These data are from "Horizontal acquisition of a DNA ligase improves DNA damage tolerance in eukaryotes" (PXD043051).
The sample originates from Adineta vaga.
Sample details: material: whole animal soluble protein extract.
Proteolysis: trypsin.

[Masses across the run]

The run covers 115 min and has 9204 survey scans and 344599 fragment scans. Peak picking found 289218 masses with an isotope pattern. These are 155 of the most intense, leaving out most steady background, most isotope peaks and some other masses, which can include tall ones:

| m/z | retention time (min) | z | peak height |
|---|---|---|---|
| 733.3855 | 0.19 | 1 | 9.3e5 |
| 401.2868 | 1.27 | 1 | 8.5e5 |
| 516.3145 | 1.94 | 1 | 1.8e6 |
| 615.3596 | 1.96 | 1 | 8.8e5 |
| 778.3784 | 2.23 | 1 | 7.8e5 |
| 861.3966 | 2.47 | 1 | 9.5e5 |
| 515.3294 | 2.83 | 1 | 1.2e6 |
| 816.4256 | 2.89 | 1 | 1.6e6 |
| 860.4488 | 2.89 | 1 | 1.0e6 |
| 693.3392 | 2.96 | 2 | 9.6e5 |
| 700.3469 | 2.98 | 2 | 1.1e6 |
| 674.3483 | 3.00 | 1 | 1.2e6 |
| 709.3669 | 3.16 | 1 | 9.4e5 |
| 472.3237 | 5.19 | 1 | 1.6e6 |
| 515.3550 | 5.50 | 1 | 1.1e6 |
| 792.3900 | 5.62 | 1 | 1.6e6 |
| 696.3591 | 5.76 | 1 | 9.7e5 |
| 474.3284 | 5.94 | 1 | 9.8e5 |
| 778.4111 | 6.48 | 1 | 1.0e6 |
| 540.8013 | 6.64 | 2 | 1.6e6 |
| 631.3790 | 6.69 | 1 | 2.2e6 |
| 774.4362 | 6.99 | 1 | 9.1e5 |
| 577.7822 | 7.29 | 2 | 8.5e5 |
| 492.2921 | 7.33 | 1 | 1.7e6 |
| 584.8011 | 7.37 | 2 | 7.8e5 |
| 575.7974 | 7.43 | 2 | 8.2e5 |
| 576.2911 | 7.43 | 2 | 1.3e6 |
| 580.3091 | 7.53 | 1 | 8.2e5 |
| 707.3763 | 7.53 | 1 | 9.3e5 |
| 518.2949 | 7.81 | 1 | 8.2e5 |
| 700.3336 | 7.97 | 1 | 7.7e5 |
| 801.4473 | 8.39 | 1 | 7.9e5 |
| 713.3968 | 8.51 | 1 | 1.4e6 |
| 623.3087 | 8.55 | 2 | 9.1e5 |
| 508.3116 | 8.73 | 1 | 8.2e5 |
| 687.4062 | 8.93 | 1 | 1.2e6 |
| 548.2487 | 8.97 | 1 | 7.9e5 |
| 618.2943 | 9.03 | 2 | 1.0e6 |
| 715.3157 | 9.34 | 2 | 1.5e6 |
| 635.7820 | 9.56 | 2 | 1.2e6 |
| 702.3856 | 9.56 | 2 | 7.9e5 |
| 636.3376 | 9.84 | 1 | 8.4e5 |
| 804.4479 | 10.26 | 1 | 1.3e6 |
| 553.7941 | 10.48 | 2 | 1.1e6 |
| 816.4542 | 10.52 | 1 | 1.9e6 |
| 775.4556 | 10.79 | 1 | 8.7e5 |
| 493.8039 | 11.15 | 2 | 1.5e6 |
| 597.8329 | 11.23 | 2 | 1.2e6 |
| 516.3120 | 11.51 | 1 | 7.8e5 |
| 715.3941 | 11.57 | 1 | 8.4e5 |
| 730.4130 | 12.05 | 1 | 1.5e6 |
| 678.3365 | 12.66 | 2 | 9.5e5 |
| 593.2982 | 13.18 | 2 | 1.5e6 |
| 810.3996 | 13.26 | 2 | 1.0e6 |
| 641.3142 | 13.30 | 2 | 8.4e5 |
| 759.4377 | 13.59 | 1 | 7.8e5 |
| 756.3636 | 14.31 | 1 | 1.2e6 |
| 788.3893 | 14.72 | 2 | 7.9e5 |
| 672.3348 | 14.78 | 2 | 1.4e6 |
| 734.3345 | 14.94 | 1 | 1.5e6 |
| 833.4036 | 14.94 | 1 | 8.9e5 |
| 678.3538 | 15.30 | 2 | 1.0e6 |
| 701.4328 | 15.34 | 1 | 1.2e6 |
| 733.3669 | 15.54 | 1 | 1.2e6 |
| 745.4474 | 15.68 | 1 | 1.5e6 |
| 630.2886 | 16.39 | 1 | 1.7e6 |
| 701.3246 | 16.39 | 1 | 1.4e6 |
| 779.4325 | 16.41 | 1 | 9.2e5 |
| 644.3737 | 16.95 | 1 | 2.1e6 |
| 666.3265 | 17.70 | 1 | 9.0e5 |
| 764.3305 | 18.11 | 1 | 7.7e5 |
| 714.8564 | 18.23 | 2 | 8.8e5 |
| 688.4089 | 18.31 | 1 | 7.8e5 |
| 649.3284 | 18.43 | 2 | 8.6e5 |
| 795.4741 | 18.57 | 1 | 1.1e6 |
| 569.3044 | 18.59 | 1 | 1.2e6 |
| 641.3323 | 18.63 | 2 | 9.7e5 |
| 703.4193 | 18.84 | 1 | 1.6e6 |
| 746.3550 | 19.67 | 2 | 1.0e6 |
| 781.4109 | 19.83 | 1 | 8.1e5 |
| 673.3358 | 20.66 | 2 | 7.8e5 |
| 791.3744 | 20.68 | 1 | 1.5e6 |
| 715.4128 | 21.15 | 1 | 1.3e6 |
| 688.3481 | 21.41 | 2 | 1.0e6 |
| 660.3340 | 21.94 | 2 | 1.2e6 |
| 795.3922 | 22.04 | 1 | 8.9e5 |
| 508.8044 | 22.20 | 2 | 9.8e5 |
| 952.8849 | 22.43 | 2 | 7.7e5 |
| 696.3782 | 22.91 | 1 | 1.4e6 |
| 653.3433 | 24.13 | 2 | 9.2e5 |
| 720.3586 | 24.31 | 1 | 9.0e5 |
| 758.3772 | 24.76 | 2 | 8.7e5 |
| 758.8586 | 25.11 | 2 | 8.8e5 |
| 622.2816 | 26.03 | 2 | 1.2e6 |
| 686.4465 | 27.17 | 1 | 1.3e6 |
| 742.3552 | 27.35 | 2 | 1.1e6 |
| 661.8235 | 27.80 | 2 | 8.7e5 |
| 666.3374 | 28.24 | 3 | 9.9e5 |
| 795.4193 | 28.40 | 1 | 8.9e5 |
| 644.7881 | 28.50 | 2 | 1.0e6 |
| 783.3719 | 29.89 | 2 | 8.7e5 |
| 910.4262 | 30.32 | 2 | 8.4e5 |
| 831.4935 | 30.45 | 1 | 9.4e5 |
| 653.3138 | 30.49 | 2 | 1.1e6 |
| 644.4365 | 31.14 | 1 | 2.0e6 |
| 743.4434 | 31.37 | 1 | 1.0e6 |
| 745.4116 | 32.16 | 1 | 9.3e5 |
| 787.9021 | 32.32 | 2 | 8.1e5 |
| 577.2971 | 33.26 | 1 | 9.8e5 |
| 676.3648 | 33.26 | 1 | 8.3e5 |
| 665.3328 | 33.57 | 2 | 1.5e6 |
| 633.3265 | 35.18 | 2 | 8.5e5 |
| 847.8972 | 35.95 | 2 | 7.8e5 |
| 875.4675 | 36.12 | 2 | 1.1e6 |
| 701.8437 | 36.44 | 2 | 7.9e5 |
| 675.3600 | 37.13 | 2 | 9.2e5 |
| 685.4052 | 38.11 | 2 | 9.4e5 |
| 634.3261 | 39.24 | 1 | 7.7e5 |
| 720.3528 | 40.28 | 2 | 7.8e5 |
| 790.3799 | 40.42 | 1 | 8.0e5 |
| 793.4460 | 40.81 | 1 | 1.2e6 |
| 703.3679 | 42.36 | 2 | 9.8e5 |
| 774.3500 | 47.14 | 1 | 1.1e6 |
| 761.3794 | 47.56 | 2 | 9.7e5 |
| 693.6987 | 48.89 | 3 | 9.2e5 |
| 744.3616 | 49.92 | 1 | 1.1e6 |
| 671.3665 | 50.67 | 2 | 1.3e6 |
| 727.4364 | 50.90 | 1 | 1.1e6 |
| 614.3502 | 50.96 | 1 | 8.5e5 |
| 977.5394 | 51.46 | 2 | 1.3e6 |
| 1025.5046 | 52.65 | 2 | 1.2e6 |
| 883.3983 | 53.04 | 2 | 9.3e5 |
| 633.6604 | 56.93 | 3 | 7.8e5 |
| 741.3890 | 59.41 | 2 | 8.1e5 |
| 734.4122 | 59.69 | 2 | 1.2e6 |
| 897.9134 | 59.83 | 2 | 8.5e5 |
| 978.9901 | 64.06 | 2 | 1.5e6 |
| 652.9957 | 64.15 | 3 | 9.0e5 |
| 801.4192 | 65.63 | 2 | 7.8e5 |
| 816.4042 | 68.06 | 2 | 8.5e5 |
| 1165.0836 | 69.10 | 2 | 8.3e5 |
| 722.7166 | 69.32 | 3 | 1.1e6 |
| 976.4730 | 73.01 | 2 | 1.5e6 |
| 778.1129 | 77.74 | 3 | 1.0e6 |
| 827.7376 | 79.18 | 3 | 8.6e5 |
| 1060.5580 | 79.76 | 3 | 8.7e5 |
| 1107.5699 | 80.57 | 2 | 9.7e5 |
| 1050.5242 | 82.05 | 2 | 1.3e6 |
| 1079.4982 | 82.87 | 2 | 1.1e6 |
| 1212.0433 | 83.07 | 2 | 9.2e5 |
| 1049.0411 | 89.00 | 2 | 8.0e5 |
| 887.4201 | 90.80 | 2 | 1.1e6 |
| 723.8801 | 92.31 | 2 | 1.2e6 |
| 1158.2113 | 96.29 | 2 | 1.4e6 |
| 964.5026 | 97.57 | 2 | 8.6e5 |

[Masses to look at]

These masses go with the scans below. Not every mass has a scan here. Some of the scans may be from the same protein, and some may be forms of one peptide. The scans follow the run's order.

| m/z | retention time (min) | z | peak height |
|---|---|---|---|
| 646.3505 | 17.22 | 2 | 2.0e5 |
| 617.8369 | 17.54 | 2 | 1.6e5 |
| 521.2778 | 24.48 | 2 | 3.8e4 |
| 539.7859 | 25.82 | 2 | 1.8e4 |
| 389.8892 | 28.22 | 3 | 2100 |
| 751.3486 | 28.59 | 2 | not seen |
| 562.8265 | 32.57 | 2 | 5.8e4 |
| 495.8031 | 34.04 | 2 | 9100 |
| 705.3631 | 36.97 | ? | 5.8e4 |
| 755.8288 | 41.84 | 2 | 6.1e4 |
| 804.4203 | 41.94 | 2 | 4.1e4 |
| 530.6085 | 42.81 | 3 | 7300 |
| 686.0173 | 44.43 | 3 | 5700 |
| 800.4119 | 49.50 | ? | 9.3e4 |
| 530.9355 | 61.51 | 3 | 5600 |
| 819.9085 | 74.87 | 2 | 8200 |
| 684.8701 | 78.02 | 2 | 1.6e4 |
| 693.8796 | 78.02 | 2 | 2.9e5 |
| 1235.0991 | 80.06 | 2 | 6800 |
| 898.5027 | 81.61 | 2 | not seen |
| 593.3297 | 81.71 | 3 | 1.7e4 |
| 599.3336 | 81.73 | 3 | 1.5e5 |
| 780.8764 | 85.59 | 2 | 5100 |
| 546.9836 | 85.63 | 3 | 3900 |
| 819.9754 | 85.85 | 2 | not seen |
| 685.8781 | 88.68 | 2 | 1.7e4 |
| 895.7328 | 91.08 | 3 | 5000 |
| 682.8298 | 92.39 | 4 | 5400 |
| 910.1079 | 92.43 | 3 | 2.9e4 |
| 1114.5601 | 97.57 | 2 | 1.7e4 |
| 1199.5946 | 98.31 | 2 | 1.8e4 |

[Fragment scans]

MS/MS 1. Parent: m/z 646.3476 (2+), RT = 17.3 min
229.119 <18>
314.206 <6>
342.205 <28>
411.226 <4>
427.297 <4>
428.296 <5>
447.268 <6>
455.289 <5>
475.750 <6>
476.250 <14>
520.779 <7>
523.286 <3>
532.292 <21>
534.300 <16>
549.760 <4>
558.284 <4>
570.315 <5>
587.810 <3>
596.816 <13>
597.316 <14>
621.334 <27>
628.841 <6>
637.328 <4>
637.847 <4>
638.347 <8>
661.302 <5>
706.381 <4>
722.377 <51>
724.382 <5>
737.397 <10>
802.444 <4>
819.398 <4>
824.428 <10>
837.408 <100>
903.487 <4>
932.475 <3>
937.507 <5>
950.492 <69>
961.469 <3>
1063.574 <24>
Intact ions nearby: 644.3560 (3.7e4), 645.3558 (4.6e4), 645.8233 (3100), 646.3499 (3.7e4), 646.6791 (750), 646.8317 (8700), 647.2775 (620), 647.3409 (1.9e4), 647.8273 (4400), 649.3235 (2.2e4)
Putative peptide: VEIIDTSSSK[Carbamidomethyl]R, 70%
Ions assigned: 229.119 b2, 314.206 a3, 342.205 b3, 447.268 y3, 455.289 b4, 475.750 y8^2, 523.286 y9-H2O^2, 532.292 y9^2, 534.300 y4, 570.315 b5, 587.810 y10-H2O^2, 596.816 y10^2, 597.316 y10^2 iso1, 621.334 y5, 722.377 y6, 819.398 y7-H2O, 837.408 y7, 950.492 y8, 1063.574 y9

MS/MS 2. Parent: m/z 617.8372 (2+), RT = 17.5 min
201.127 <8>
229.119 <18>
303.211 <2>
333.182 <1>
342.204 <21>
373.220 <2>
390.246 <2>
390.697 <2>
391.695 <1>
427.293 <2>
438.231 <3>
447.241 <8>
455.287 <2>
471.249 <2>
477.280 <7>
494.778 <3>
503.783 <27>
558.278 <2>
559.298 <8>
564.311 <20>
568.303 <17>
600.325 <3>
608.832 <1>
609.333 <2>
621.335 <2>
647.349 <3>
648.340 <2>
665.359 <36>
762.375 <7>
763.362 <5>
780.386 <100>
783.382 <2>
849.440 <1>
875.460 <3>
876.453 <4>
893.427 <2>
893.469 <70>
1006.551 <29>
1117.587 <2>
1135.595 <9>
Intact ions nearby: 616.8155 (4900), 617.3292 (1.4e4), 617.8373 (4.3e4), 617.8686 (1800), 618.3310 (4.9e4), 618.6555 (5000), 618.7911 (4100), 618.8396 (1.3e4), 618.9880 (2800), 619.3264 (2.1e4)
Putative peptide: VEIIDTSSSKR, 99%
Ions assigned: 201.127 a2, 229.119 b2, 303.211 y2, 333.182 y6^2, 342.204 b3, 373.220 y3-NH3, 390.246 y3, 390.697 y7^2, 427.293 a4, 438.231 y8-H2O^2, 447.241 y8^2, 455.287 b4, 471.249 internal EIID, 477.280 y4, 494.778 y9-H2O^2, 503.783 y9^2, 559.298 y10-H2O^2, 564.311 y5, 568.303 y10^2, 608.832 precursor-H2O^2, 647.349 y6-H2O, 648.340 y6-NH3, 665.359 y6, 762.375 y7-H2O, 763.362 y7-NH3, 780.386 y7, 875.460 y8-H2O, 876.453 y8-NH3, 893.469 y8, 1006.551 y9, 1117.587 y10-H2O, 1135.595 y10

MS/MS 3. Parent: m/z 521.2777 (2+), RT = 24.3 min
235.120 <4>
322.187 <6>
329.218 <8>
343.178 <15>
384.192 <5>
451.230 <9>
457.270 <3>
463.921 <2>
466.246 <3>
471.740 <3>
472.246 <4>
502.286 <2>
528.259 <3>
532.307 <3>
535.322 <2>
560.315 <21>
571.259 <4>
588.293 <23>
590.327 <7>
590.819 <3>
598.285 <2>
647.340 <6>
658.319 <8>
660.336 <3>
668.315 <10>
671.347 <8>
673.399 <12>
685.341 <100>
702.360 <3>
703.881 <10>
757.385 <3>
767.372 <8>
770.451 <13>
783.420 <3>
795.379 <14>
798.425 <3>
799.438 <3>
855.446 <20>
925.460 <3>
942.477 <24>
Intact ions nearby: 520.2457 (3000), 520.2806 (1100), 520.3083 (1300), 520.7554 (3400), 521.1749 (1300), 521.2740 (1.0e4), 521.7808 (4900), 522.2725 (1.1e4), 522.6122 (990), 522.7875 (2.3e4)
Putative peptide: VSGLPHEFR, 99%
Ions assigned: 235.120 internal PH, 322.187 y2, 343.178 y5^2, 451.230 y3, 471.740 y8^2, 571.259 y4-NH3, 588.293 y4, 668.315 y5-NH3, 685.341 y5, 702.360 b7-H2O, 798.425 y6, 855.446 y7, 925.460 y8-NH3, 942.477 y8

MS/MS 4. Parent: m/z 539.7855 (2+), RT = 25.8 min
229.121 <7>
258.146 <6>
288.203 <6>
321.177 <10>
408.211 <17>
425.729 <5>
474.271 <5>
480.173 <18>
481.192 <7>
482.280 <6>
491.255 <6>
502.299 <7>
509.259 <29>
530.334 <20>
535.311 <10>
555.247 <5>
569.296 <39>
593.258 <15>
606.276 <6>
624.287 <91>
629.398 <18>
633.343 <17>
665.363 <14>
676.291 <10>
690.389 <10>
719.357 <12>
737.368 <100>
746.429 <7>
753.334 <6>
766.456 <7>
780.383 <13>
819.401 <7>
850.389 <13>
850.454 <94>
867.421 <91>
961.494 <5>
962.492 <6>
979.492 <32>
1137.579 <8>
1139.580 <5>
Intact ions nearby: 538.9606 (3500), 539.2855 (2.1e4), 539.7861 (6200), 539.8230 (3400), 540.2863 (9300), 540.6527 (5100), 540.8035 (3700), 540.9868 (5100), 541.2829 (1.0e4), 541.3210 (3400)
Relative to scan 2, this peptide measures about 156.10 Da lighter. Shared peaks include that scan's b2. Shifted by that mass: that scan's y4 to 321.177 (y3 here), y5 to 408.211 (y4 here), y6 to 509.259 (y5 here), y7 to 624.287 (y6 here), y8 to 737.368 (y7 here).
Putative peptide: VEIIDTSSSK, 99%
Ions assigned: 229.121 b2, 321.177 y3, 408.211 y4, 425.729 y8^2, 491.255 y5-H2O, 509.259 y5, 606.276 y6-H2O, 624.287 y6, 719.357 y7-H2O, 737.368 y7, 850.454 y8, 961.494 y9-H2O, 962.492 y9-H2O iso1, 979.492 y9

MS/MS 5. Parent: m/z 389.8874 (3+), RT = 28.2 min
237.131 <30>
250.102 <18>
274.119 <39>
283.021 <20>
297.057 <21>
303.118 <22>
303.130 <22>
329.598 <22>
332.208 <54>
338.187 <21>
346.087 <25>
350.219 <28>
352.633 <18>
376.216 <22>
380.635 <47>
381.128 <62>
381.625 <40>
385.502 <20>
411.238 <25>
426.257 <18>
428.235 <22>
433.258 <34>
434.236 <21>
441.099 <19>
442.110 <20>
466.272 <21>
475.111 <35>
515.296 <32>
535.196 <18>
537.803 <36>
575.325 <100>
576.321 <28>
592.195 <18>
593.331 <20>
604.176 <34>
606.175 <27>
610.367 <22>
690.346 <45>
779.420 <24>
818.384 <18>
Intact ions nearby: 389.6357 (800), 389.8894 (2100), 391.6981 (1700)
Putative peptide: HVIKDWLEK, 90%
Ions assigned: 237.131 b2, 332.208 b3-H2O, 350.219 b3, 466.272 y7^2, 575.325 y4, 576.321 b5-NH3, 593.331 b5, 690.346 y5, 779.420 b6

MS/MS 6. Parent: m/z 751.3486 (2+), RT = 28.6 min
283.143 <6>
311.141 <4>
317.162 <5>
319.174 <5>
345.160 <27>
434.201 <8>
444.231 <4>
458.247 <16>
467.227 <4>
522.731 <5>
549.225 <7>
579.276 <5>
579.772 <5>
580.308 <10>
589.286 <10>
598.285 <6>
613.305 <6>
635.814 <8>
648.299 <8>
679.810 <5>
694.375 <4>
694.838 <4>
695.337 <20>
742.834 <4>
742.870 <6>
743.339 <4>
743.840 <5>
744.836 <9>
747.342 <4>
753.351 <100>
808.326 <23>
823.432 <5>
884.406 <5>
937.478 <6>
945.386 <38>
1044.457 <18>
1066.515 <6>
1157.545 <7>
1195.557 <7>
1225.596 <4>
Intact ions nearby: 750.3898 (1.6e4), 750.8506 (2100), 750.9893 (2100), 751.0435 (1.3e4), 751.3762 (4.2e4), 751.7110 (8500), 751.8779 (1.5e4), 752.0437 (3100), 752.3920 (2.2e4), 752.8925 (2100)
Putative peptide: C[Carbamidomethyl]AILVHC[Carbamidomethyl]VDDSGR, 99%
Ions assigned: 317.162 a3, 319.174 y3, 345.160 b3, 434.201 y4, 458.247 b4, 522.731 y9^2, 549.225 y5, 579.276 y10^2, 635.814 y11^2, 648.299 y6, 694.375 b6, 742.834 precursor-NH3^2, 743.339 precursor-NH3^2 iso1, 743.840 precursor-NH3^2 iso2, 808.326 y7, 945.386 y8, 1044.457 y9, 1157.545 y10

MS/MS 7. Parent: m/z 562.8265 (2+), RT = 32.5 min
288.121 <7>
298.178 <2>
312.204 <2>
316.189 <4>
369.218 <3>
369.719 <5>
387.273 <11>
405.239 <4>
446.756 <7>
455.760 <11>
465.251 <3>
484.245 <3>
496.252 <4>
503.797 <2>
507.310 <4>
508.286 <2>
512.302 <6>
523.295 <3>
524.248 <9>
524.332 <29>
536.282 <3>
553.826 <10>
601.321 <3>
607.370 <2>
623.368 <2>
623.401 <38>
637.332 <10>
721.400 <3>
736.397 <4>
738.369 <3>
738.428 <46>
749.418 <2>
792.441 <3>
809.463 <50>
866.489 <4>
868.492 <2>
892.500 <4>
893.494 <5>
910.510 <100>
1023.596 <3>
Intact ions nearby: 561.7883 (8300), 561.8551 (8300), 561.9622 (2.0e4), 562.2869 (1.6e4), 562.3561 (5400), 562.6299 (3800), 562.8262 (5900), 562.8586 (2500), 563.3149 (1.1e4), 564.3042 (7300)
Putative peptide: TLTADVHIVR, 99%
Ions assigned: 288.121 internal TAD, 298.178 b3-H2O, 312.204 y5^2, 316.189 b3, 369.218 b4-H2O, 369.719 y6^2, 387.273 y3, 405.239 y7^2, 446.756 y8-H2O^2, 455.760 y8^2, 484.245 b5-H2O, 507.310 y4-NH3, 512.302 y9^2, 524.332 y4, 553.826 precursor-H2O^2, 601.321 b6, 623.401 y5, 721.400 y6-NH3, 738.428 y6, 792.441 y7-NH3, 809.463 y7, 892.500 y8-H2O, 893.494 y8-NH3, 910.510 y8, 1023.596 y9

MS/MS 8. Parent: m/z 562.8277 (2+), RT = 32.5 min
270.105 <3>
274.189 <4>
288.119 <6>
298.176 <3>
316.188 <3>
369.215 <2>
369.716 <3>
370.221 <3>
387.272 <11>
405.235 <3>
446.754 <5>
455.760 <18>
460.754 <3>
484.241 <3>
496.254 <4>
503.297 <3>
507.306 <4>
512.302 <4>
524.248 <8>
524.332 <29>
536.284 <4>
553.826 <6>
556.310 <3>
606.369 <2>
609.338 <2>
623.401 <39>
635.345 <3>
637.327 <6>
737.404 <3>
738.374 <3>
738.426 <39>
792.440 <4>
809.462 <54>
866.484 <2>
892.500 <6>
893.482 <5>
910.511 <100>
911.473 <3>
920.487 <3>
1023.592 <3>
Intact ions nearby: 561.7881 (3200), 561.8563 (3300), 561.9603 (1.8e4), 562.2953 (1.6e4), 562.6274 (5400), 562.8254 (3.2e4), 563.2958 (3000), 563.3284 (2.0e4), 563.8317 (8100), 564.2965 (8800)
The same precursor as scan 7 and at about the same time. Shared peaks include scan 7's y6, y6^2, y7, y7^2, y8, y8^2, y9 and y9^2.
Putative peptide: TLTADVHIVR, 99%
Ions assigned: 274.189 y2, 288.119 internal TAD, 298.176 b3-H2O, 316.188 b3, 369.215 b4-H2O, 369.716 y6^2, 387.272 y3, 405.235 y7^2, 446.754 y8-H2O^2, 455.760 y8^2, 484.241 b5-H2O, 503.297 y9-H2O^2, 507.306 y4-NH3, 512.302 y9^2, 524.332 y4, 553.826 precursor-H2O^2, 606.369 y5-NH3, 623.401 y5, 738.374 b7, 738.426 y6, 792.440 y7-NH3, 809.462 y7, 892.500 y8-H2O, 893.482 y8-NH3, 910.511 y8, 1023.592 y9

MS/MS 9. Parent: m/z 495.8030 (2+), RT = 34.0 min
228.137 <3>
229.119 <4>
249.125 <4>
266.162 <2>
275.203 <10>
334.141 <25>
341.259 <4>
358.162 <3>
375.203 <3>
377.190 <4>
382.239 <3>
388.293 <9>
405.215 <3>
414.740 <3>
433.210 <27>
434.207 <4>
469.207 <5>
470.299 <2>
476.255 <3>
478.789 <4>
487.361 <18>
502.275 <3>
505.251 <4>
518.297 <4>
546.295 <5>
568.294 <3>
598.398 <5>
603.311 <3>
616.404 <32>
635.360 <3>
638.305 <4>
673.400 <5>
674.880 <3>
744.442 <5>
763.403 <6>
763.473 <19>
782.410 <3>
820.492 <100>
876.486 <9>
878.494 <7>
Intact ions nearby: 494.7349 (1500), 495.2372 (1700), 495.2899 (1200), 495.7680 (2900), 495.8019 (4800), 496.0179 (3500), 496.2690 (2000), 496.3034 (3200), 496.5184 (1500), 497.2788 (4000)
Putative peptide: GIGFEVIKK, 85%; GLGFEVIKK, 10%
Leucine and isoleucine cannot be told apart here.
Ions assigned under the best match: 228.137 b3, 229.119 internal EV, 275.203 y2, 334.141 internal GFE, 375.203 b4, 382.239 y6^2, 388.293 y3, 433.210 internal GFEV, 470.299 internal EVIK, 487.361 y4, 598.398 y5-H2O, 603.311 b6, 616.404 y5, 763.473 y6, 820.492 y7

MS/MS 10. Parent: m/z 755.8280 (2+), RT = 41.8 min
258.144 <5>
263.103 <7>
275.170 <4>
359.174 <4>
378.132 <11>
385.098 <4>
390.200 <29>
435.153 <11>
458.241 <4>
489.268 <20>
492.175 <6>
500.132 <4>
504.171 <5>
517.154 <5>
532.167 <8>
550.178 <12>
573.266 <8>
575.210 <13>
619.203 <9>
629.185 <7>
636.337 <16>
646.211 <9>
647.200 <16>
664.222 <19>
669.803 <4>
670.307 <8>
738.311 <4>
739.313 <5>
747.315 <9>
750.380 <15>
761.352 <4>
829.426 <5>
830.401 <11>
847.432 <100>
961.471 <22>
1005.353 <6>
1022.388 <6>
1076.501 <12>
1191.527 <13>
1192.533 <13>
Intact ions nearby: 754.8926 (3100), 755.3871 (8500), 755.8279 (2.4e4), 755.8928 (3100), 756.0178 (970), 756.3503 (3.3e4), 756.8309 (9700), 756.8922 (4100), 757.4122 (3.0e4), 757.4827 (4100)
Putative peptide: GDFDDNPNFVDQK, 99%
Ions assigned: 258.144 y2-NH3, 263.103 internal DF, 275.170 y2, 359.174 internal PNF, 378.132 internal DFD, 390.200 y3, 435.153 b4, 458.241 internal PNFV, 489.268 y4, 492.175 internal FDDN, 532.167 b5-H2O, 550.178 b5, 573.266 internal PNFVD, 636.337 y5, 646.211 b6-H2O, 647.200 b6-NH3, 664.222 b6, 669.803 y11^2, 747.315 precursor-NH3^2, 750.380 y6, 829.426 y7-H2O, 830.401 y7-NH3, 847.432 y7, 961.471 y8, 1005.353 b9-NH3, 1022.388 b9, 1076.501 y9, 1191.527 y10, 1192.533 y10 iso1

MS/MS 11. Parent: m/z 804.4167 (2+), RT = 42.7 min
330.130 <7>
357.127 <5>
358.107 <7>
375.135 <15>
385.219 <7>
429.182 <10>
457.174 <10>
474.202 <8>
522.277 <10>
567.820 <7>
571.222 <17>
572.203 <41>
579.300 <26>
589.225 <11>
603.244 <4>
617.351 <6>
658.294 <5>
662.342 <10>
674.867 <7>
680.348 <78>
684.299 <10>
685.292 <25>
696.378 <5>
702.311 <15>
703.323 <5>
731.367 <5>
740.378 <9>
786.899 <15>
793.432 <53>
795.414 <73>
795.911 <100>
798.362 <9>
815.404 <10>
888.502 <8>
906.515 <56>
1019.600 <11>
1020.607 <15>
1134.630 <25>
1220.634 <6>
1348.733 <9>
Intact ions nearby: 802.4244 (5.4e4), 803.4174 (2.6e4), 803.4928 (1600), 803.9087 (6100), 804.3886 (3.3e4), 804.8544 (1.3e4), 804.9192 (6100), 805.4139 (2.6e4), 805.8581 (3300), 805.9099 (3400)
Putative peptide: QMDVDILITGHTHK, 99%
Ions assigned: 330.130 internal DVD, 357.127 b3-H2O, 358.107 b3-NH3, 375.135 b3, 385.219 y3, 457.174 b4-NH3, 474.202 b4, 522.277 y4, 567.820 y10^2, 571.222 b5-H2O, 572.203 b5-NH3, 579.300 y5, 589.225 b5, 617.351 y11^2, 662.342 y6-H2O, 674.867 y12^2, 680.348 y6, 684.299 b6-H2O, 685.292 b6-NH3, 702.311 b6, 731.367 b13^2, 740.378 y13^2, 793.432 y7, 795.414 precursor-H2O^2, 795.911 precursor-NH3^2, 798.362 b7-NH3, 815.404 b7, 888.502 y8-H2O, 906.515 y8, 1019.600 y9, 1134.630 y10, 1348.733 y12

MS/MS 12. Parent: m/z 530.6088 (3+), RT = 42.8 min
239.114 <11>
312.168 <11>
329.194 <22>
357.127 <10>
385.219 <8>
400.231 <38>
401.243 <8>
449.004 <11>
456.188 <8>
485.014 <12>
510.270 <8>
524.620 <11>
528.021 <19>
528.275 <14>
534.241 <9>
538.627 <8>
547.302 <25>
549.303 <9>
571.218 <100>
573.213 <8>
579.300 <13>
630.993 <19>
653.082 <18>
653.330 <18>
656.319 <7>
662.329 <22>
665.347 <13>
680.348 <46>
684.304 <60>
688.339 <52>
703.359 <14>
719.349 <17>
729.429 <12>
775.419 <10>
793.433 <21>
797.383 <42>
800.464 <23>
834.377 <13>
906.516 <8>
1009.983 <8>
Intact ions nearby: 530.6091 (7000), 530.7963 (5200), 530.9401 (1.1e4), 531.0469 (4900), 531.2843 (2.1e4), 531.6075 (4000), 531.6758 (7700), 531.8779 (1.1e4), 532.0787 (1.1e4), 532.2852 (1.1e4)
Putative peptide: QMDVD[Dehydrated]ILITGHTHK, 45%; QMD[Dehydrated]VDILITGHTHK, 40%
The site of the modification is ambiguous.
Ions assigned under the best match: 239.114 internal HT, 385.219 y3, 456.188 b4-H2O, 571.218 b5, 579.300 y5, 680.348 y6, 684.304 b6, 775.419 y7-H2O, 793.433 y7, 797.383 b7, 906.516 y8

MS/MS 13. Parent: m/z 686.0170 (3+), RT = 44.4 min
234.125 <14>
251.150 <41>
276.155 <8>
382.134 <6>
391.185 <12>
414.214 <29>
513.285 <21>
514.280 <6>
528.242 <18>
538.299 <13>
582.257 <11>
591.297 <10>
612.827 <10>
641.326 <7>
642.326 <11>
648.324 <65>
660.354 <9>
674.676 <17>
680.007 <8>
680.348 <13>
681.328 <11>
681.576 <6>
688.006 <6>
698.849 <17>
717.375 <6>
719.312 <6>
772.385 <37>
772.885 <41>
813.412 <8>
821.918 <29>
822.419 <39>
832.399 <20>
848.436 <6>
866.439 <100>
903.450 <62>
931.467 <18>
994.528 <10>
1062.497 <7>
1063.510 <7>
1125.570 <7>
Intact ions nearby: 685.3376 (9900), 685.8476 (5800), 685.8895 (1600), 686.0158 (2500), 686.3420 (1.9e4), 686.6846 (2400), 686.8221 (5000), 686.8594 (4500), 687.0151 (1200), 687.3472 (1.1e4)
Putative peptide: LHYVFGDVMKPQLHDEK, 99%
Ions assigned: 251.150 b2, 276.155 y2, 382.134 internal HDE, 391.185 y3, 414.214 b3, 513.285 b4, 528.242 y4, 612.827 y10^2, 641.326 y5, 648.324 y16^3, 660.354 b5, 680.007 precursor-H2O^3, 680.348 precursor-NH3^3, 698.849 y12^2, 717.375 b6, 772.385 y13^2, 772.885 y13^2 iso1, 813.412 y14-NH3^2, 821.918 y14^2, 822.419 y14^2 iso1, 832.399 b7, 848.436 y7-H2O, 866.439 y7, 903.450 y15^2, 931.467 b8, 994.528 y8, 1062.497 b9, 1125.570 y9

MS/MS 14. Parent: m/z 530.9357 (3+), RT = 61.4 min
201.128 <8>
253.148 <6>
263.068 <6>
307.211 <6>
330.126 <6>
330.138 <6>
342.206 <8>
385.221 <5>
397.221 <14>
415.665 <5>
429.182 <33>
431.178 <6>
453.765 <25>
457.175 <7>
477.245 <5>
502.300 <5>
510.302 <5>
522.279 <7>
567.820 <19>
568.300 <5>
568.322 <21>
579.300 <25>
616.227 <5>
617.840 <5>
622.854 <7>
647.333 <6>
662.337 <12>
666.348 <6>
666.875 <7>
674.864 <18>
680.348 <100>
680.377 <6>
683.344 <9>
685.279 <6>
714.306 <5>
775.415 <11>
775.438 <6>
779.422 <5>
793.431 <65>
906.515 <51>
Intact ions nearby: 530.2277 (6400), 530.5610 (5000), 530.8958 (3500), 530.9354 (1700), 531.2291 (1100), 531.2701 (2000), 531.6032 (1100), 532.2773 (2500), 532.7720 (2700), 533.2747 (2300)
Against scan 11, this peptide measures about 17.03 Da lighter. Shared peaks include scan 11's y3, y4, y5, y6, y7, y8, y10^2 and y12^2. Moved by the same mass: scan 11's b4 to 457.175.
Putative peptide: [Gln->pyro-Glu]-QMDVDILITGHTHK, 99%
Ions assigned: 385.221 y3, 397.221 y7^2, 429.182 a4, 453.765 y8^2, 457.175 b4, 510.302 y9^2, 522.279 y4, 567.820 y10^2, 568.322 y10^2 iso1, 579.300 y5, 662.337 y6-H2O, 666.348 y12-NH3^2, 674.864 y12^2, 680.348 y6, 775.415 y7-H2O, 793.431 y7, 906.515 y8

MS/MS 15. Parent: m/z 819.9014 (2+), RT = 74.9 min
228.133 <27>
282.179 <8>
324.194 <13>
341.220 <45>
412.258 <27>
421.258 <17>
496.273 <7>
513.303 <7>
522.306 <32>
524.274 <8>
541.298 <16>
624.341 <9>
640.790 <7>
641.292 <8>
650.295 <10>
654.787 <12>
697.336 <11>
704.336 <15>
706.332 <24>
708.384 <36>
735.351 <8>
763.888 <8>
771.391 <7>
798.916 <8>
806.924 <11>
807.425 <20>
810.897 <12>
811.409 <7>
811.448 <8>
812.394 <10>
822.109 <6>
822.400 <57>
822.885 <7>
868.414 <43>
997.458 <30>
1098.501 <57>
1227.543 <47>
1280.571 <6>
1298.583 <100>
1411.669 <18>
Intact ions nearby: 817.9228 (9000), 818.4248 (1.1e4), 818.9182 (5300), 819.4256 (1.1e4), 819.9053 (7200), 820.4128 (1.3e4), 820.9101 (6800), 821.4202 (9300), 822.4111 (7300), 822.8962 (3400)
Putative peptide: NLIAETEC[Carbamidomethyl]WSFVR[Methyl], 65%
Ions assigned: 228.133 b2, 324.194 b3-NH3, 341.220 b3, 412.258 b4, 513.303 a5, 522.306 y4, 524.274 b5-NH3, 541.298 b5, 624.341 b6-H2O, 640.790 y10-H2O^2, 641.292 y10-NH3^2, 697.336 y11-H2O^2, 706.332 y11^2, 708.384 y5, 771.391 b7, 810.897 precursor-H2O^2, 868.414 y6, 997.458 y7, 1098.501 y8, 1227.543 y9, 1280.571 y10-H2O, 1298.583 y10, 1411.669 y11

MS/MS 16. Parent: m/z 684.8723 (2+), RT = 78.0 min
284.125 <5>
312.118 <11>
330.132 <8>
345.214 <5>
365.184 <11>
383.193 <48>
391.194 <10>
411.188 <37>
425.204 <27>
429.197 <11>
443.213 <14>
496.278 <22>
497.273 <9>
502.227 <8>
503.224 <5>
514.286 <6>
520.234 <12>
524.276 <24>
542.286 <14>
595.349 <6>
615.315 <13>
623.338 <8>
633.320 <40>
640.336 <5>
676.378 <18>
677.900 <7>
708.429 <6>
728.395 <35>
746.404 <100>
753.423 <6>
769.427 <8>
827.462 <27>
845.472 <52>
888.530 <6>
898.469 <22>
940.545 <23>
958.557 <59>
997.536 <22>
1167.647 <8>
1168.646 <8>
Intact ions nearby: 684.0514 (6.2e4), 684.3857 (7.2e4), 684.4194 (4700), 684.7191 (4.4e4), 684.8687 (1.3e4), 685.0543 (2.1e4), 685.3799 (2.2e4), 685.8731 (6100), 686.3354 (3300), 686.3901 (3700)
Putative peptide: VD[Dehydrated]DVLVLLESER, 45%; VDD[Dehydrated]VLVLLESER, 45%
The site of the modification is ambiguous.
Ions assigned under the best match: 284.125 a3, 312.118 b3, 383.193 a4, 391.194 y3, 411.188 b4, 425.204 internal D[Dehydrated]DVL, 496.278 a5, 502.227 y4-H2O, 520.234 y4, 524.276 b5, 615.315 y5-H2O, 623.338 b6, 633.320 y5, 728.395 y6-H2O, 746.404 y6, 827.462 y7-H2O, 845.472 y7, 940.545 y8-H2O, 958.557 y8

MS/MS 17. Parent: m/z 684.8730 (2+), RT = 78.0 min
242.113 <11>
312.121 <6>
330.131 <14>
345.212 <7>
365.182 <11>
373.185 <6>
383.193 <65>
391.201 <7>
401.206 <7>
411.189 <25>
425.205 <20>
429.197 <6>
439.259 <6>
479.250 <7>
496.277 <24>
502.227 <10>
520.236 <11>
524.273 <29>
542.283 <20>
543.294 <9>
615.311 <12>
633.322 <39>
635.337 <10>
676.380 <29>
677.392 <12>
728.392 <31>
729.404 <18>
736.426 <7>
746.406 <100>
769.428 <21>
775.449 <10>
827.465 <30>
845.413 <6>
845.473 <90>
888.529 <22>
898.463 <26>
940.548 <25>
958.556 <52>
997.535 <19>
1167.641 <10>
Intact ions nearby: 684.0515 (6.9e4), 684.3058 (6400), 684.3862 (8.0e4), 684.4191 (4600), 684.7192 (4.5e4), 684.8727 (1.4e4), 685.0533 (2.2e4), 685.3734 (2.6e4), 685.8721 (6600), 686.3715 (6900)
Putative peptide: VD[Dehydrated]DVLVLLESER, 40%; VDD[Dehydrated]VLVLLESER, 40%
The site of the modification is ambiguous.
Ions assigned under the best match: 312.121 b3, 373.185 y3-H2O, 383.193 a4, 391.201 y3, 411.189 b4, 425.205 internal D[Dehydrated]DVL, 496.277 a5, 502.227 y4-H2O, 520.236 y4, 524.273 b5, 615.311 y5-H2O, 633.322 y5, 635.337 y11^2, 728.392 y6-H2O, 736.426 b7, 746.406 y6, 827.465 y7-H2O, 845.473 y7, 940.548 y8-H2O, 958.556 y8

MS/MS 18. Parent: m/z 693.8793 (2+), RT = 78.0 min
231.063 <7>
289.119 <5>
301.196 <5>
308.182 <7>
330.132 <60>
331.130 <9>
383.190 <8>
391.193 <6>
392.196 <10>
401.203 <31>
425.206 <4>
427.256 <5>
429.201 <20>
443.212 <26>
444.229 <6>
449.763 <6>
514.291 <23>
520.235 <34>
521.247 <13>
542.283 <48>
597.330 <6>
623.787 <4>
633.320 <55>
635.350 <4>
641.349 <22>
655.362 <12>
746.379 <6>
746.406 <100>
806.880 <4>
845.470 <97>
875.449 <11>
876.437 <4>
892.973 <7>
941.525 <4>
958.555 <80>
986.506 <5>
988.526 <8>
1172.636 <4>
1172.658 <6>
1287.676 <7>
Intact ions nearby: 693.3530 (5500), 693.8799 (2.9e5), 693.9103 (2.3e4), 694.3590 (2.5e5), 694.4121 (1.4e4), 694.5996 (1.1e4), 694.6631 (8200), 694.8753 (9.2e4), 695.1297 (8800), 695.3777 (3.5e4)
Putative peptide: VDDVLVLLESER, 99%
Ions assigned: 330.132 b3, 391.193 y3, 401.203 a4, 427.256 internal DVLV, 429.201 b4, 443.212 internal DDVL, 520.235 y4, 542.283 b5, 633.320 y5, 641.349 b6, 746.406 y6, 845.470 y7, 941.525 y8-NH3, 958.555 y8, 1172.658 y10, 1287.676 y11

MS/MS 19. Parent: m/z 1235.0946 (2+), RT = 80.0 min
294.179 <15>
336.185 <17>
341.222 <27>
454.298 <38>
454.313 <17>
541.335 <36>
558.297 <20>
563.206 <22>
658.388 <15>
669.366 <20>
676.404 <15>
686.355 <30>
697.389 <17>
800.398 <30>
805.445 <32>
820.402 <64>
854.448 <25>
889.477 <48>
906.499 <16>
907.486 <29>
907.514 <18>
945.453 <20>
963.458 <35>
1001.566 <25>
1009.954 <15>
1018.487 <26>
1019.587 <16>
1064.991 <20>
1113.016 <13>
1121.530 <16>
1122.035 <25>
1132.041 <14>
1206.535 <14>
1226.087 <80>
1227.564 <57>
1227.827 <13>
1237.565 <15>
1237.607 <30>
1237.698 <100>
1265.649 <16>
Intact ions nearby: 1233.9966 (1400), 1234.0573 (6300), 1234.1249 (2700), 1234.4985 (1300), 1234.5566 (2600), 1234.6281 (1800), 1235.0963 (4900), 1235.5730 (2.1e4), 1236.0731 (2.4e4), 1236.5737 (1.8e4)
Putative peptide: unassigned

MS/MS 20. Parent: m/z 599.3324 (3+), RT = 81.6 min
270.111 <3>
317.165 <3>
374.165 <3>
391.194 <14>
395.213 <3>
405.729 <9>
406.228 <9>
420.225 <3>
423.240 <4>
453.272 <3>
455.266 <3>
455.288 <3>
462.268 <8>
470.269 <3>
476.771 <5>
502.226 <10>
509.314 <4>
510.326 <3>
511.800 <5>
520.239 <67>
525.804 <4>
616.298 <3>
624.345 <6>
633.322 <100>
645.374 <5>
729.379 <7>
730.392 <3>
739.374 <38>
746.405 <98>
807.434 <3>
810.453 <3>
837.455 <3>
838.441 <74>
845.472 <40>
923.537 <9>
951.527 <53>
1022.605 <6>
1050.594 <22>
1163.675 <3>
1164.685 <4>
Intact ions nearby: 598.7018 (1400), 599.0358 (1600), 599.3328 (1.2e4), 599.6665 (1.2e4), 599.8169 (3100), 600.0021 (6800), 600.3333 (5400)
Against scan 18, the neutral mass is about 409.23 Da heavier. Recurring here: that scan's y3, y4, y5, y6 and y7. Shifted by that mass: scan 18's b3 to 739.374 (b7 here), b4 to 838.441 (b8 here), b5 to 951.527 (b9 here), b6 to 1050.594 (b10 here).
Putative peptide: GPVRVDDVLVLLESER, 99%
Ions assigned: 317.165 y5^2, 374.165 y3-NH3, 391.194 y3, 423.240 y7^2, 455.288 internal VLLE, 470.269 internal VRVD, 502.226 y4-H2O, 509.314 b5, 520.239 y4, 525.804 b10^2, 616.298 y5-NH3, 624.345 b6, 633.322 y5, 729.379 y6-NH3, 739.374 b7, 746.405 y6, 838.441 b8, 845.472 y7, 923.537 a9, 951.527 b9, 1022.605 a10, 1050.594 b10, 1163.675 b11, 1164.685 b11 iso1

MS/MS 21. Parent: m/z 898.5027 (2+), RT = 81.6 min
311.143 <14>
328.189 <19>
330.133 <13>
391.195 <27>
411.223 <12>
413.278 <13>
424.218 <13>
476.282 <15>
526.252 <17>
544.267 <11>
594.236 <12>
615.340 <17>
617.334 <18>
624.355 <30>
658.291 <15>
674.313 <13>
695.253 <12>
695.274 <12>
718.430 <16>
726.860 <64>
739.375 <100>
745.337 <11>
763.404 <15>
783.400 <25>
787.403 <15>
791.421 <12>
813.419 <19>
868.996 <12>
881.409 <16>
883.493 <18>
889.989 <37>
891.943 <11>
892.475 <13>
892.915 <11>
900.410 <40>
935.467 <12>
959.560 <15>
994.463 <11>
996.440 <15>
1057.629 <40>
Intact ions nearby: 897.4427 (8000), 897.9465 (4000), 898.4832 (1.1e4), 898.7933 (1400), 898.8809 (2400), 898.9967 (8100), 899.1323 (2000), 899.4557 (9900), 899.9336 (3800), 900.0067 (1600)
The same neutral mass as scan 20, in a different charge state and at about the same time. The peaks in common include that scan's b6, b7 and y3.
Putative peptide: GPVRVDDVLVLLESER, 60%
Ions assigned: 328.189 internal DVL, 391.195 y3, 624.355 b6, 739.375 b7, 763.404 y13-NH3^2, 889.989 precursor-NH3^2, 1057.629 y9

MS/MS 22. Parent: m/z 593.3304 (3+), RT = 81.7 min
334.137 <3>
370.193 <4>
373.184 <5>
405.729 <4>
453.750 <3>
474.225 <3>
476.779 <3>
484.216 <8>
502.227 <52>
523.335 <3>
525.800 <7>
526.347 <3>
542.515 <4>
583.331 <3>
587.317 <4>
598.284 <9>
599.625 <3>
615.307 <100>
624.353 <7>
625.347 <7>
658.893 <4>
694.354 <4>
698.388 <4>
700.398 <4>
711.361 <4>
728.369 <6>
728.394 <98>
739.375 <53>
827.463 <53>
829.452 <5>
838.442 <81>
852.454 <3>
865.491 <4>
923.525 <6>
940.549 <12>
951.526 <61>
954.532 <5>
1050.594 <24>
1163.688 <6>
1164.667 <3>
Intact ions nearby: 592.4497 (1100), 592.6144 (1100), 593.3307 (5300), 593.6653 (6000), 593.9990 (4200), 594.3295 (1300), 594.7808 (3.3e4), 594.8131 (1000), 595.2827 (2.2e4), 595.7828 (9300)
Against scan 20, this peptide measures about 18.01 Da lighter. Recurring here: that scan's b6, b7, b8, b9, b10, b10^2 and b11. Moved by the same mass: scan 20's y3 to 373.184, y4 to 502.227, y5 to 615.307, y6 to 728.394, y7 to 827.463.
Putative peptide: GPVRVDDVLVLLES[Dehydrated]ER, 50%; GPVRVDDVLVLLESE[Dehydrated]R, 35%
The site of the modification is ambiguous.
Ions assigned under the best match: 370.193 b7^2, 373.184 y3, 484.216 y4-H2O, 502.227 y4, 525.800 b10^2, 598.284 y5-NH3, 615.307 y5, 624.353 b6, 711.361 y6-NH3, 728.394 y6, 739.375 b7, 827.463 y7, 838.442 b8, 923.525 y8-NH3, 940.549 y8, 951.526 b9, 1050.594 b10, 1163.688 b11

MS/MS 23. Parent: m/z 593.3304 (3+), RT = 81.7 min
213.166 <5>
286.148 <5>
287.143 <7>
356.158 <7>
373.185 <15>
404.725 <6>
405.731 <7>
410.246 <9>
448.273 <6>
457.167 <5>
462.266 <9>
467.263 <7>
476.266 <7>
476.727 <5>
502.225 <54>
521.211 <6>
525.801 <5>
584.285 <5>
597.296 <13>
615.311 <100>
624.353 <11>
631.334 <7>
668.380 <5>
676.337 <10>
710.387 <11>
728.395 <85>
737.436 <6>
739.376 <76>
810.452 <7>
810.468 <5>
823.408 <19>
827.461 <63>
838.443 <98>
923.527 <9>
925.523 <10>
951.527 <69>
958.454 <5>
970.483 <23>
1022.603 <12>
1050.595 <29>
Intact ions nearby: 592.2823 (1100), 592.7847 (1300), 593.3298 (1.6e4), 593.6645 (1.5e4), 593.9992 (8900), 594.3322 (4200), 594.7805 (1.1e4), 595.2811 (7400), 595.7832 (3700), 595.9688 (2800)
Putative peptide: GPVRVDDVLVLLES[Dehydrated]ER, 45%; GPVRVDDVLVLLESE[Dehydrated]R, 45%
The site of the modification is ambiguous.
Ions assigned under the best match: 286.148 y2-H2O, 356.158 y3-NH3, 373.185 y3, 410.246 b4, 462.266 y8-NH3^2, 467.263 b9-H2O^2, 476.266 b9^2, 502.225 y4, 525.801 b10^2, 597.296 y5-H2O, 615.311 y5, 624.353 b6, 710.387 y6-H2O, 728.395 y6, 739.376 b7, 810.452 a8, 827.461 y7, 838.443 b8, 923.527 y8-NH3, 951.527 b9, 1022.603 a10, 1050.595 b10

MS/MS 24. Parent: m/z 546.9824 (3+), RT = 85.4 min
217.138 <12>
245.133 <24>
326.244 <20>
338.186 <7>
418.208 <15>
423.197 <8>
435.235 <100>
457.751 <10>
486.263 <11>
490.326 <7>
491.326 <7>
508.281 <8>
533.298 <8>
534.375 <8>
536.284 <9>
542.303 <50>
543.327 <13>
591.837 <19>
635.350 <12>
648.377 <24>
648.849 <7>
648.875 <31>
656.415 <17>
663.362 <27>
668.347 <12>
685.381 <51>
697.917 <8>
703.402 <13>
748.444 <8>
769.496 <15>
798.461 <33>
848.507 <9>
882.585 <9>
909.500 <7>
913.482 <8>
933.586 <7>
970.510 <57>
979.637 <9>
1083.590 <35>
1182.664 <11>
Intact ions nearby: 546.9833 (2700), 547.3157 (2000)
Putative peptide: MLVLVLGDLHIPYR, 99%
Ions assigned: 217.138 a2, 245.133 b2, 326.244 internal LVL, 338.186 y2, 418.208 y3-NH3, 423.197 internal GDLH, 435.235 y3, 533.298 y9-H2O^2, 542.303 y9^2, 591.837 y10^2, 648.377 y11^2, 648.875 y11^2 iso1, 668.347 y5-NH3, 685.381 y5, 697.917 y12^2, 798.461 y6, 913.482 y7, 970.510 y8, 1083.590 y9, 1182.664 y10

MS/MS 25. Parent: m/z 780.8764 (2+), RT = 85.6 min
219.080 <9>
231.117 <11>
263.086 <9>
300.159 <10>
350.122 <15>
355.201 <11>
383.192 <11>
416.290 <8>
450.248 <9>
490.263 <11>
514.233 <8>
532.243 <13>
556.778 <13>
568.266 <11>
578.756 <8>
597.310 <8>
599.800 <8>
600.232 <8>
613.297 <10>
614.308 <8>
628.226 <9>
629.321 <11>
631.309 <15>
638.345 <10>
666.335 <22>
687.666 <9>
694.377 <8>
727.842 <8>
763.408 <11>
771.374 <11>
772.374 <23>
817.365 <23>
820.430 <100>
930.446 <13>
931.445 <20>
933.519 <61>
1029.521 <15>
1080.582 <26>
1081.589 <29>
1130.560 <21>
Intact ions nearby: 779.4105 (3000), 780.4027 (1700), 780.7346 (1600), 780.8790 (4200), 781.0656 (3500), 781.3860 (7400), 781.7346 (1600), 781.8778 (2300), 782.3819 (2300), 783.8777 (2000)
Putative peptide: MMSMFLGAEIFQR, 99%
Ions assigned: 219.080 internal MS, 263.086 b2, 350.122 b3, 450.248 y3, 597.310 y10-H2O^2, 600.232 a5, 628.226 b5, 763.408 y6, 772.374 precursor-NH3^2, 820.430 y7, 933.519 y8, 1080.582 y9, 1081.589 y9 iso1

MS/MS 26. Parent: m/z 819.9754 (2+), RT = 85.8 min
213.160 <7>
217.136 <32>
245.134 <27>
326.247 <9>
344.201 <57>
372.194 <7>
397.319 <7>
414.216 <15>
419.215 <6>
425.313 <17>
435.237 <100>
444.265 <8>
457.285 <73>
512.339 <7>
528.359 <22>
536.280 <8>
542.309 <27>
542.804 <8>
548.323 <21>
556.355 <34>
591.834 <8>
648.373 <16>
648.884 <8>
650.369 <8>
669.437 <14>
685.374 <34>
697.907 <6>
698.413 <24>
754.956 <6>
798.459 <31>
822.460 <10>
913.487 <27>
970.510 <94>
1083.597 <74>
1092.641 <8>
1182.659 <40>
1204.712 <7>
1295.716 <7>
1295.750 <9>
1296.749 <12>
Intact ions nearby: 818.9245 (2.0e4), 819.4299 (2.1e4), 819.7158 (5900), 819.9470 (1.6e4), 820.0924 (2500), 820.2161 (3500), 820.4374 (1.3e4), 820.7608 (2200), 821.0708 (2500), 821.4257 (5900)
Same neutral mass as scan 24, at another charge and at about the same time. Shared peaks include scan 24's y7, y8, y9, y9^2, y10, y10^2, y11^2 and y12^2.
Putative peptide: MLVLVLGDLHIPYR, 99%
Ions assigned: 213.160 internal LV, 217.136 a2, 245.134 b2, 344.201 b3, 425.313 internal LVLV, 435.237 y3, 457.285 b4, 528.359 a5, 542.309 y9^2, 548.323 y4, 556.355 b5, 591.834 y10^2, 648.373 y11^2, 669.437 b6, 685.374 y5, 697.907 y12^2, 798.459 y6, 913.487 y7, 970.510 y8, 1083.597 y9, 1182.659 y10, 1204.712 b11, 1295.750 y11, 1296.749 y11 iso1

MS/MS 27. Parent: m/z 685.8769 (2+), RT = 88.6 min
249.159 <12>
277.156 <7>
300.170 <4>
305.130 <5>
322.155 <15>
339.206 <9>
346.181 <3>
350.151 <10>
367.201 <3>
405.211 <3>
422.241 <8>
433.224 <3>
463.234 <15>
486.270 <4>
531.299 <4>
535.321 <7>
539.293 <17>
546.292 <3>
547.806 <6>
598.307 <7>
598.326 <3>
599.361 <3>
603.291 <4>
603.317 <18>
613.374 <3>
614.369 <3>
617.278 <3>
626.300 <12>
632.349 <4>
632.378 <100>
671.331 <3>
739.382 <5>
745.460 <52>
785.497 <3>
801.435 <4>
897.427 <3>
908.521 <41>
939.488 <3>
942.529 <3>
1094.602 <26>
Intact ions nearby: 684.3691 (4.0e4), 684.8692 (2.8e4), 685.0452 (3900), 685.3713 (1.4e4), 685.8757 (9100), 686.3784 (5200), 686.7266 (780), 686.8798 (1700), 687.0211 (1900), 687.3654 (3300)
Putative peptide: YLWYIPLQFK, 99%
Ions assigned: 249.159 a2, 277.156 b2, 300.170 internal LW, 322.155 internal WY-CO, 339.206 internal PLQ, 350.151 internal WY, 405.211 y3-NH3, 422.241 y3, 463.234 b3, 486.270 internal PLQF, 535.321 y4, 539.293 y8-NH3^2, 547.806 y8^2, 598.307 a4, 626.300 b4, 632.378 y5, 739.382 b5, 745.460 y6, 908.521 y7, 1094.602 y8

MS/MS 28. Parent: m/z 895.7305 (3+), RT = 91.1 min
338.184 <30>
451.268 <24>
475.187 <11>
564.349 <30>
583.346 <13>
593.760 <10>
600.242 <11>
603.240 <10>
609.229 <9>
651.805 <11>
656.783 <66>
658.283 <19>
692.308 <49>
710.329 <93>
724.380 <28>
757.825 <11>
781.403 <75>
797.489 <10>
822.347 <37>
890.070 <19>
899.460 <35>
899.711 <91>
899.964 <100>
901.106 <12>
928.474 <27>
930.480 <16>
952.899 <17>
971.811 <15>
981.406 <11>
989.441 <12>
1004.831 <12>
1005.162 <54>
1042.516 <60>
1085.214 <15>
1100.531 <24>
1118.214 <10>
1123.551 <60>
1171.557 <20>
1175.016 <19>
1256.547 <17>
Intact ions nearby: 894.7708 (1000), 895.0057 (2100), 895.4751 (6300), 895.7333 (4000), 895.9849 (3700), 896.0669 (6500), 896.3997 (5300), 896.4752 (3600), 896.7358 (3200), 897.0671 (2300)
Putative peptide: C[Carbamidomethyl]DHIAIPDFDAGAMENFGC[Carbamidomethyl]ILYR, 99%
Ions assigned: 338.184 y2, 451.268 y3, 564.349 y4, 603.240 internal PDFDAG, 651.805 y10^2, 656.783 b12^2, 692.308 b13^2, 710.329 b6, 724.380 y5, 757.825 b14^2, 781.403 y6, 822.347 b15^2, 890.070 precursor-NH3^3, 928.474 y7, 952.899 b17^2, 981.406 b18^2, 1042.516 y8, 1171.557 y9

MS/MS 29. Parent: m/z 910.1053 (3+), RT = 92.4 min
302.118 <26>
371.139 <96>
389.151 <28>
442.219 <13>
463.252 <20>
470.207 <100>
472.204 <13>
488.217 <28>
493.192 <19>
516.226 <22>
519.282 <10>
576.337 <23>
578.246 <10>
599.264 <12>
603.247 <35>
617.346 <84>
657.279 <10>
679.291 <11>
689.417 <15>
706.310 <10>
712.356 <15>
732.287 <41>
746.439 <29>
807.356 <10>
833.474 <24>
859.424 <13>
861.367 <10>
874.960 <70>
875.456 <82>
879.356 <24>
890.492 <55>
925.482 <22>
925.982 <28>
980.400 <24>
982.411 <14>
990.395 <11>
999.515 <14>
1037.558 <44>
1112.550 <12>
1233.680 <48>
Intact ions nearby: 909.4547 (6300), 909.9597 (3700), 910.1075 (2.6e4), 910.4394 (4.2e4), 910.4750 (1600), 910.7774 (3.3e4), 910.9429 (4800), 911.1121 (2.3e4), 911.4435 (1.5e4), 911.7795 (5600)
Putative peptide: [Acetyl]-MQSVDEFTPSTTEPVFGSGLISQTK, 99%
Ions assigned: 302.118 b2, 371.139 b3-H2O, 389.151 b3, 463.252 y4, 470.207 b4-H2O, 488.217 b4, 493.192 internal DEFT, 519.282 y10^2, 576.337 y5, 603.247 b5, 617.346 y12^2, 689.417 y6, 732.287 b6, 746.439 y7, 833.474 y8, 874.960 y17^2, 875.456 y17^2 iso1, 879.356 b7, 890.492 y9, 925.482 y18^2, 925.982 y18^2 iso1, 980.400 b8, 1037.558 y10, 1112.550 y21-NH3^2, 1233.680 y12

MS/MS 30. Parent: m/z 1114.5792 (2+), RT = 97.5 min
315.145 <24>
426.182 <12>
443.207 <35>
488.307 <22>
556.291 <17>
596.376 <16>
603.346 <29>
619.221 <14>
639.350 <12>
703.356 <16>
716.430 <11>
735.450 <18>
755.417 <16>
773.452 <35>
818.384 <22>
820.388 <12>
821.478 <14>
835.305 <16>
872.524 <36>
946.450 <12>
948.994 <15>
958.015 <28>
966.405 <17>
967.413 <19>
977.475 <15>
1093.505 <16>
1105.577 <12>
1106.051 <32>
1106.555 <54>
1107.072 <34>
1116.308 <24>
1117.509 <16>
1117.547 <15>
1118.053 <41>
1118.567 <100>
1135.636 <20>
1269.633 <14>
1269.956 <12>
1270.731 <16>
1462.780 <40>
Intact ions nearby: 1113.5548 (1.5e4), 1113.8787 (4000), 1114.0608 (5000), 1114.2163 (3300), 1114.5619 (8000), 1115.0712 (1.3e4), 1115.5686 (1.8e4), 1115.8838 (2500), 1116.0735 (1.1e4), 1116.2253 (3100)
Putative peptide: WQQLFDQFGGSLSFVDLIK, 99%
Ions assigned: 315.145 b2, 426.182 b3-NH3, 443.207 b3, 488.307 y4, 556.291 b4, 703.356 b5, 716.430 y6-H2O, 818.384 b6, 821.478 y7, 946.450 b7, 948.994 y17-NH3^2, 1093.505 b8, 1105.577 precursor-H2O^2, 1106.051 precursor-NH3^2, 1106.555 precursor-NH3^2 iso1, 1135.636 y11

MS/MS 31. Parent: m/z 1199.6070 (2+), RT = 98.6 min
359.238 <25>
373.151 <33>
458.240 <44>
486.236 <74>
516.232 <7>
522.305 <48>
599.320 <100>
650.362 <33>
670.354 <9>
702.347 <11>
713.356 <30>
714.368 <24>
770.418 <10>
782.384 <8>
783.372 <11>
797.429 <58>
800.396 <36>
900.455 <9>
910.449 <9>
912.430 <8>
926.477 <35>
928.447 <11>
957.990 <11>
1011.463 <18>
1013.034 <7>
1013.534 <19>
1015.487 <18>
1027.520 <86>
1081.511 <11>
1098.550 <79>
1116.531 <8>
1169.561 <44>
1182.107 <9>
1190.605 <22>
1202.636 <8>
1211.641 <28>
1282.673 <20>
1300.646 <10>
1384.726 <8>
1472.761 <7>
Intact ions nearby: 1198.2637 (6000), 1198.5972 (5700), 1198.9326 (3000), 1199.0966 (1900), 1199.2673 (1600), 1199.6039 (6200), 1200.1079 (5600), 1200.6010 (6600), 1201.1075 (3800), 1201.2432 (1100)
Putative peptide: unknown

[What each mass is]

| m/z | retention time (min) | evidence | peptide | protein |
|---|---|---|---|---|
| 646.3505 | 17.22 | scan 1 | VEIIDTSSSK[Carbamidomethyl]R (uncertain) | Small ribosomal subunit protein eS28 (A0A819F1D2), if the peptide is right |
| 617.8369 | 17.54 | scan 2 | VEIIDTSSSKR | Small ribosomal subunit protein eS28 (A0A819F1D2) |
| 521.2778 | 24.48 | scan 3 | VSGLPHEFR | Vacuolar protein sorting-associated protein 29 (A0A814QE35) |
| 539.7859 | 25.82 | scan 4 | VEIIDTSSSK | Small ribosomal subunit protein eS28 (A0A819F1D2) |
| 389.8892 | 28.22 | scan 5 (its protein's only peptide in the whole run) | HVIKDWLEK | Chloride channel CLIC-like protein 1 (A0A814SDT1) (rests on one peptide) |
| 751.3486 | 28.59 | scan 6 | C[Carbamidomethyl]AILVHC[Carbamidomethyl]VDDSGR | Chromodomain-helicase-DNA-binding protein 1-like protein (A0A813YIC9) |
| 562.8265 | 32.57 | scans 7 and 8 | TLTADVHIVR | Vacuolar protein sorting-associated protein 29 (A0A814QE35) |
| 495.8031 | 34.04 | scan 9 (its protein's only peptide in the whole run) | GIGFEVIKK | Uncharacterized protein (A0A813ZW17) (rests on one peptide) |
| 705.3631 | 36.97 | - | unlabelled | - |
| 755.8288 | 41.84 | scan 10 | GDFDDNPNFVDQK | Vacuolar protein sorting-associated protein 29 (A0A814QE35) |
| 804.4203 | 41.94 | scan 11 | QMDVDILITGHTHK | Vacuolar protein sorting-associated protein 29 (A0A814QE35) |
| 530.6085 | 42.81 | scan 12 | QMDVD[Dehydrated]ILITGHTHK (site uncertain) | Vacuolar protein sorting-associated protein 29 (A0A814QE35) |
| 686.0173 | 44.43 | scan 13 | LHYVFGDVMKPQLHDEK | Chromodomain-helicase-DNA-binding protein 1-like protein (A0A813YIC9) |
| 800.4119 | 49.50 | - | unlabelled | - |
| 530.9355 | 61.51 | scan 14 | [Gln->pyro-Glu]-QMDVDILITGHTHK | Vacuolar protein sorting-associated protein 29 (A0A814QE35) |
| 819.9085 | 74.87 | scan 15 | NLIAETEC[Carbamidomethyl]WSFVR[Methyl] (uncertain) | Uncharacterized protein (A0A815LPX1), if the peptide is right |
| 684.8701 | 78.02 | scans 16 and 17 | VD[Dehydrated]DVLVLLESER (site uncertain) | Small ribosomal subunit protein eS28 (A0A819F1D2) |
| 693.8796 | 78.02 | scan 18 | VDDVLVLLESER | Small ribosomal subunit protein eS28 (A0A819F1D2) |
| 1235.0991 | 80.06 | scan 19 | unlabelled | - |
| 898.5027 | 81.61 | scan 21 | GPVRVDDVLVLLESER (uncertain) | Small ribosomal subunit protein eS28 (A0A819F1D2), if the peptide is right |
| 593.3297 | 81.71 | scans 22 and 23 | GPVRVDDVLVLLES[Dehydrated]ER (site uncertain) | Small ribosomal subunit protein eS28 (A0A819F1D2) |
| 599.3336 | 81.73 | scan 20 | GPVRVDDVLVLLESER | Small ribosomal subunit protein eS28 (A0A819F1D2) |
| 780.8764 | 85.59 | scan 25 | MMSMFLGAEIFQR | Uncharacterized protein (A0A815LPX1) |
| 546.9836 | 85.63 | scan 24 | MLVLVLGDLHIPYR | Vacuolar protein sorting-associated protein 29 (A0A814QE35) |
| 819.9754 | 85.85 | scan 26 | MLVLVLGDLHIPYR | Vacuolar protein sorting-associated protein 29 (A0A814QE35) |
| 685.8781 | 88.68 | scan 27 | YLWYIPLQFK | Uncharacterized protein (A0A815LPX1) |
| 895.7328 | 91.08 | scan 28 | C[Carbamidomethyl]DHIAIPDFDAGAMENFGC[Carbamidomethyl]ILYR | Uncharacterized protein (A0A815LPX1) |
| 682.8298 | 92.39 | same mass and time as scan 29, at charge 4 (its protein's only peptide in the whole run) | [Acetyl]-MQSVDEFTPSTTEPVFGSGLISQTK | Uncharacterized protein (A0A814D319) (rests on one peptide) |
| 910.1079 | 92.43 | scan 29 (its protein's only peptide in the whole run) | [Acetyl]-MQSVDEFTPSTTEPVFGSGLISQTK | Uncharacterized protein (A0A814D319) (rests on one peptide) |
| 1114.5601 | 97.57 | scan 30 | WQQLFDQFGGSLSFVDLIK | Uncharacterized protein (A0A815LPX1) |
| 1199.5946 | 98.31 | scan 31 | unlabelled | - |

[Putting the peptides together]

- Scans 2, 4, 16, 18, 20, 22 and 23: 4 peptides of Small ribosomal subunit protein eS28 (BJG266_LOCUS10844, A0A819F1D2, Adineta steineri). These scans cover residues 31-41 and 49-64 of its 70 residues. Scans 1, 17 and 21 may belong here too.
- Scans 3, 7, 8, 10, 11, 12, 14, 24 and 26: 5 peptides of Vacuolar protein sorting-associated protein 29 (EDS130_LOCUS20930, A0A814QE35, Adineta ricciae). These scans cover residues 1-23, 51-73 and 105-118 of its 182 residues.
- Scans 6 and 13: 2 peptides of Chromodomain-helicase-DNA-binding protein 1-like protein (EDS130_LOCUS20972, A0A813YIC9, Adineta ricciae). These scans cover residues 713-742 of its 998 residues.
- Scans 25, 27, 28 and 30: 4 peptides of Uncharacterized protein (EDS130_LOCUS36630, A0A815LPX1, Adineta ricciae). These scans cover residues 484-496, 1226-1248, 1469-1478 and 1778-1796 of its 4703 residues. Scan 15 may belong here too.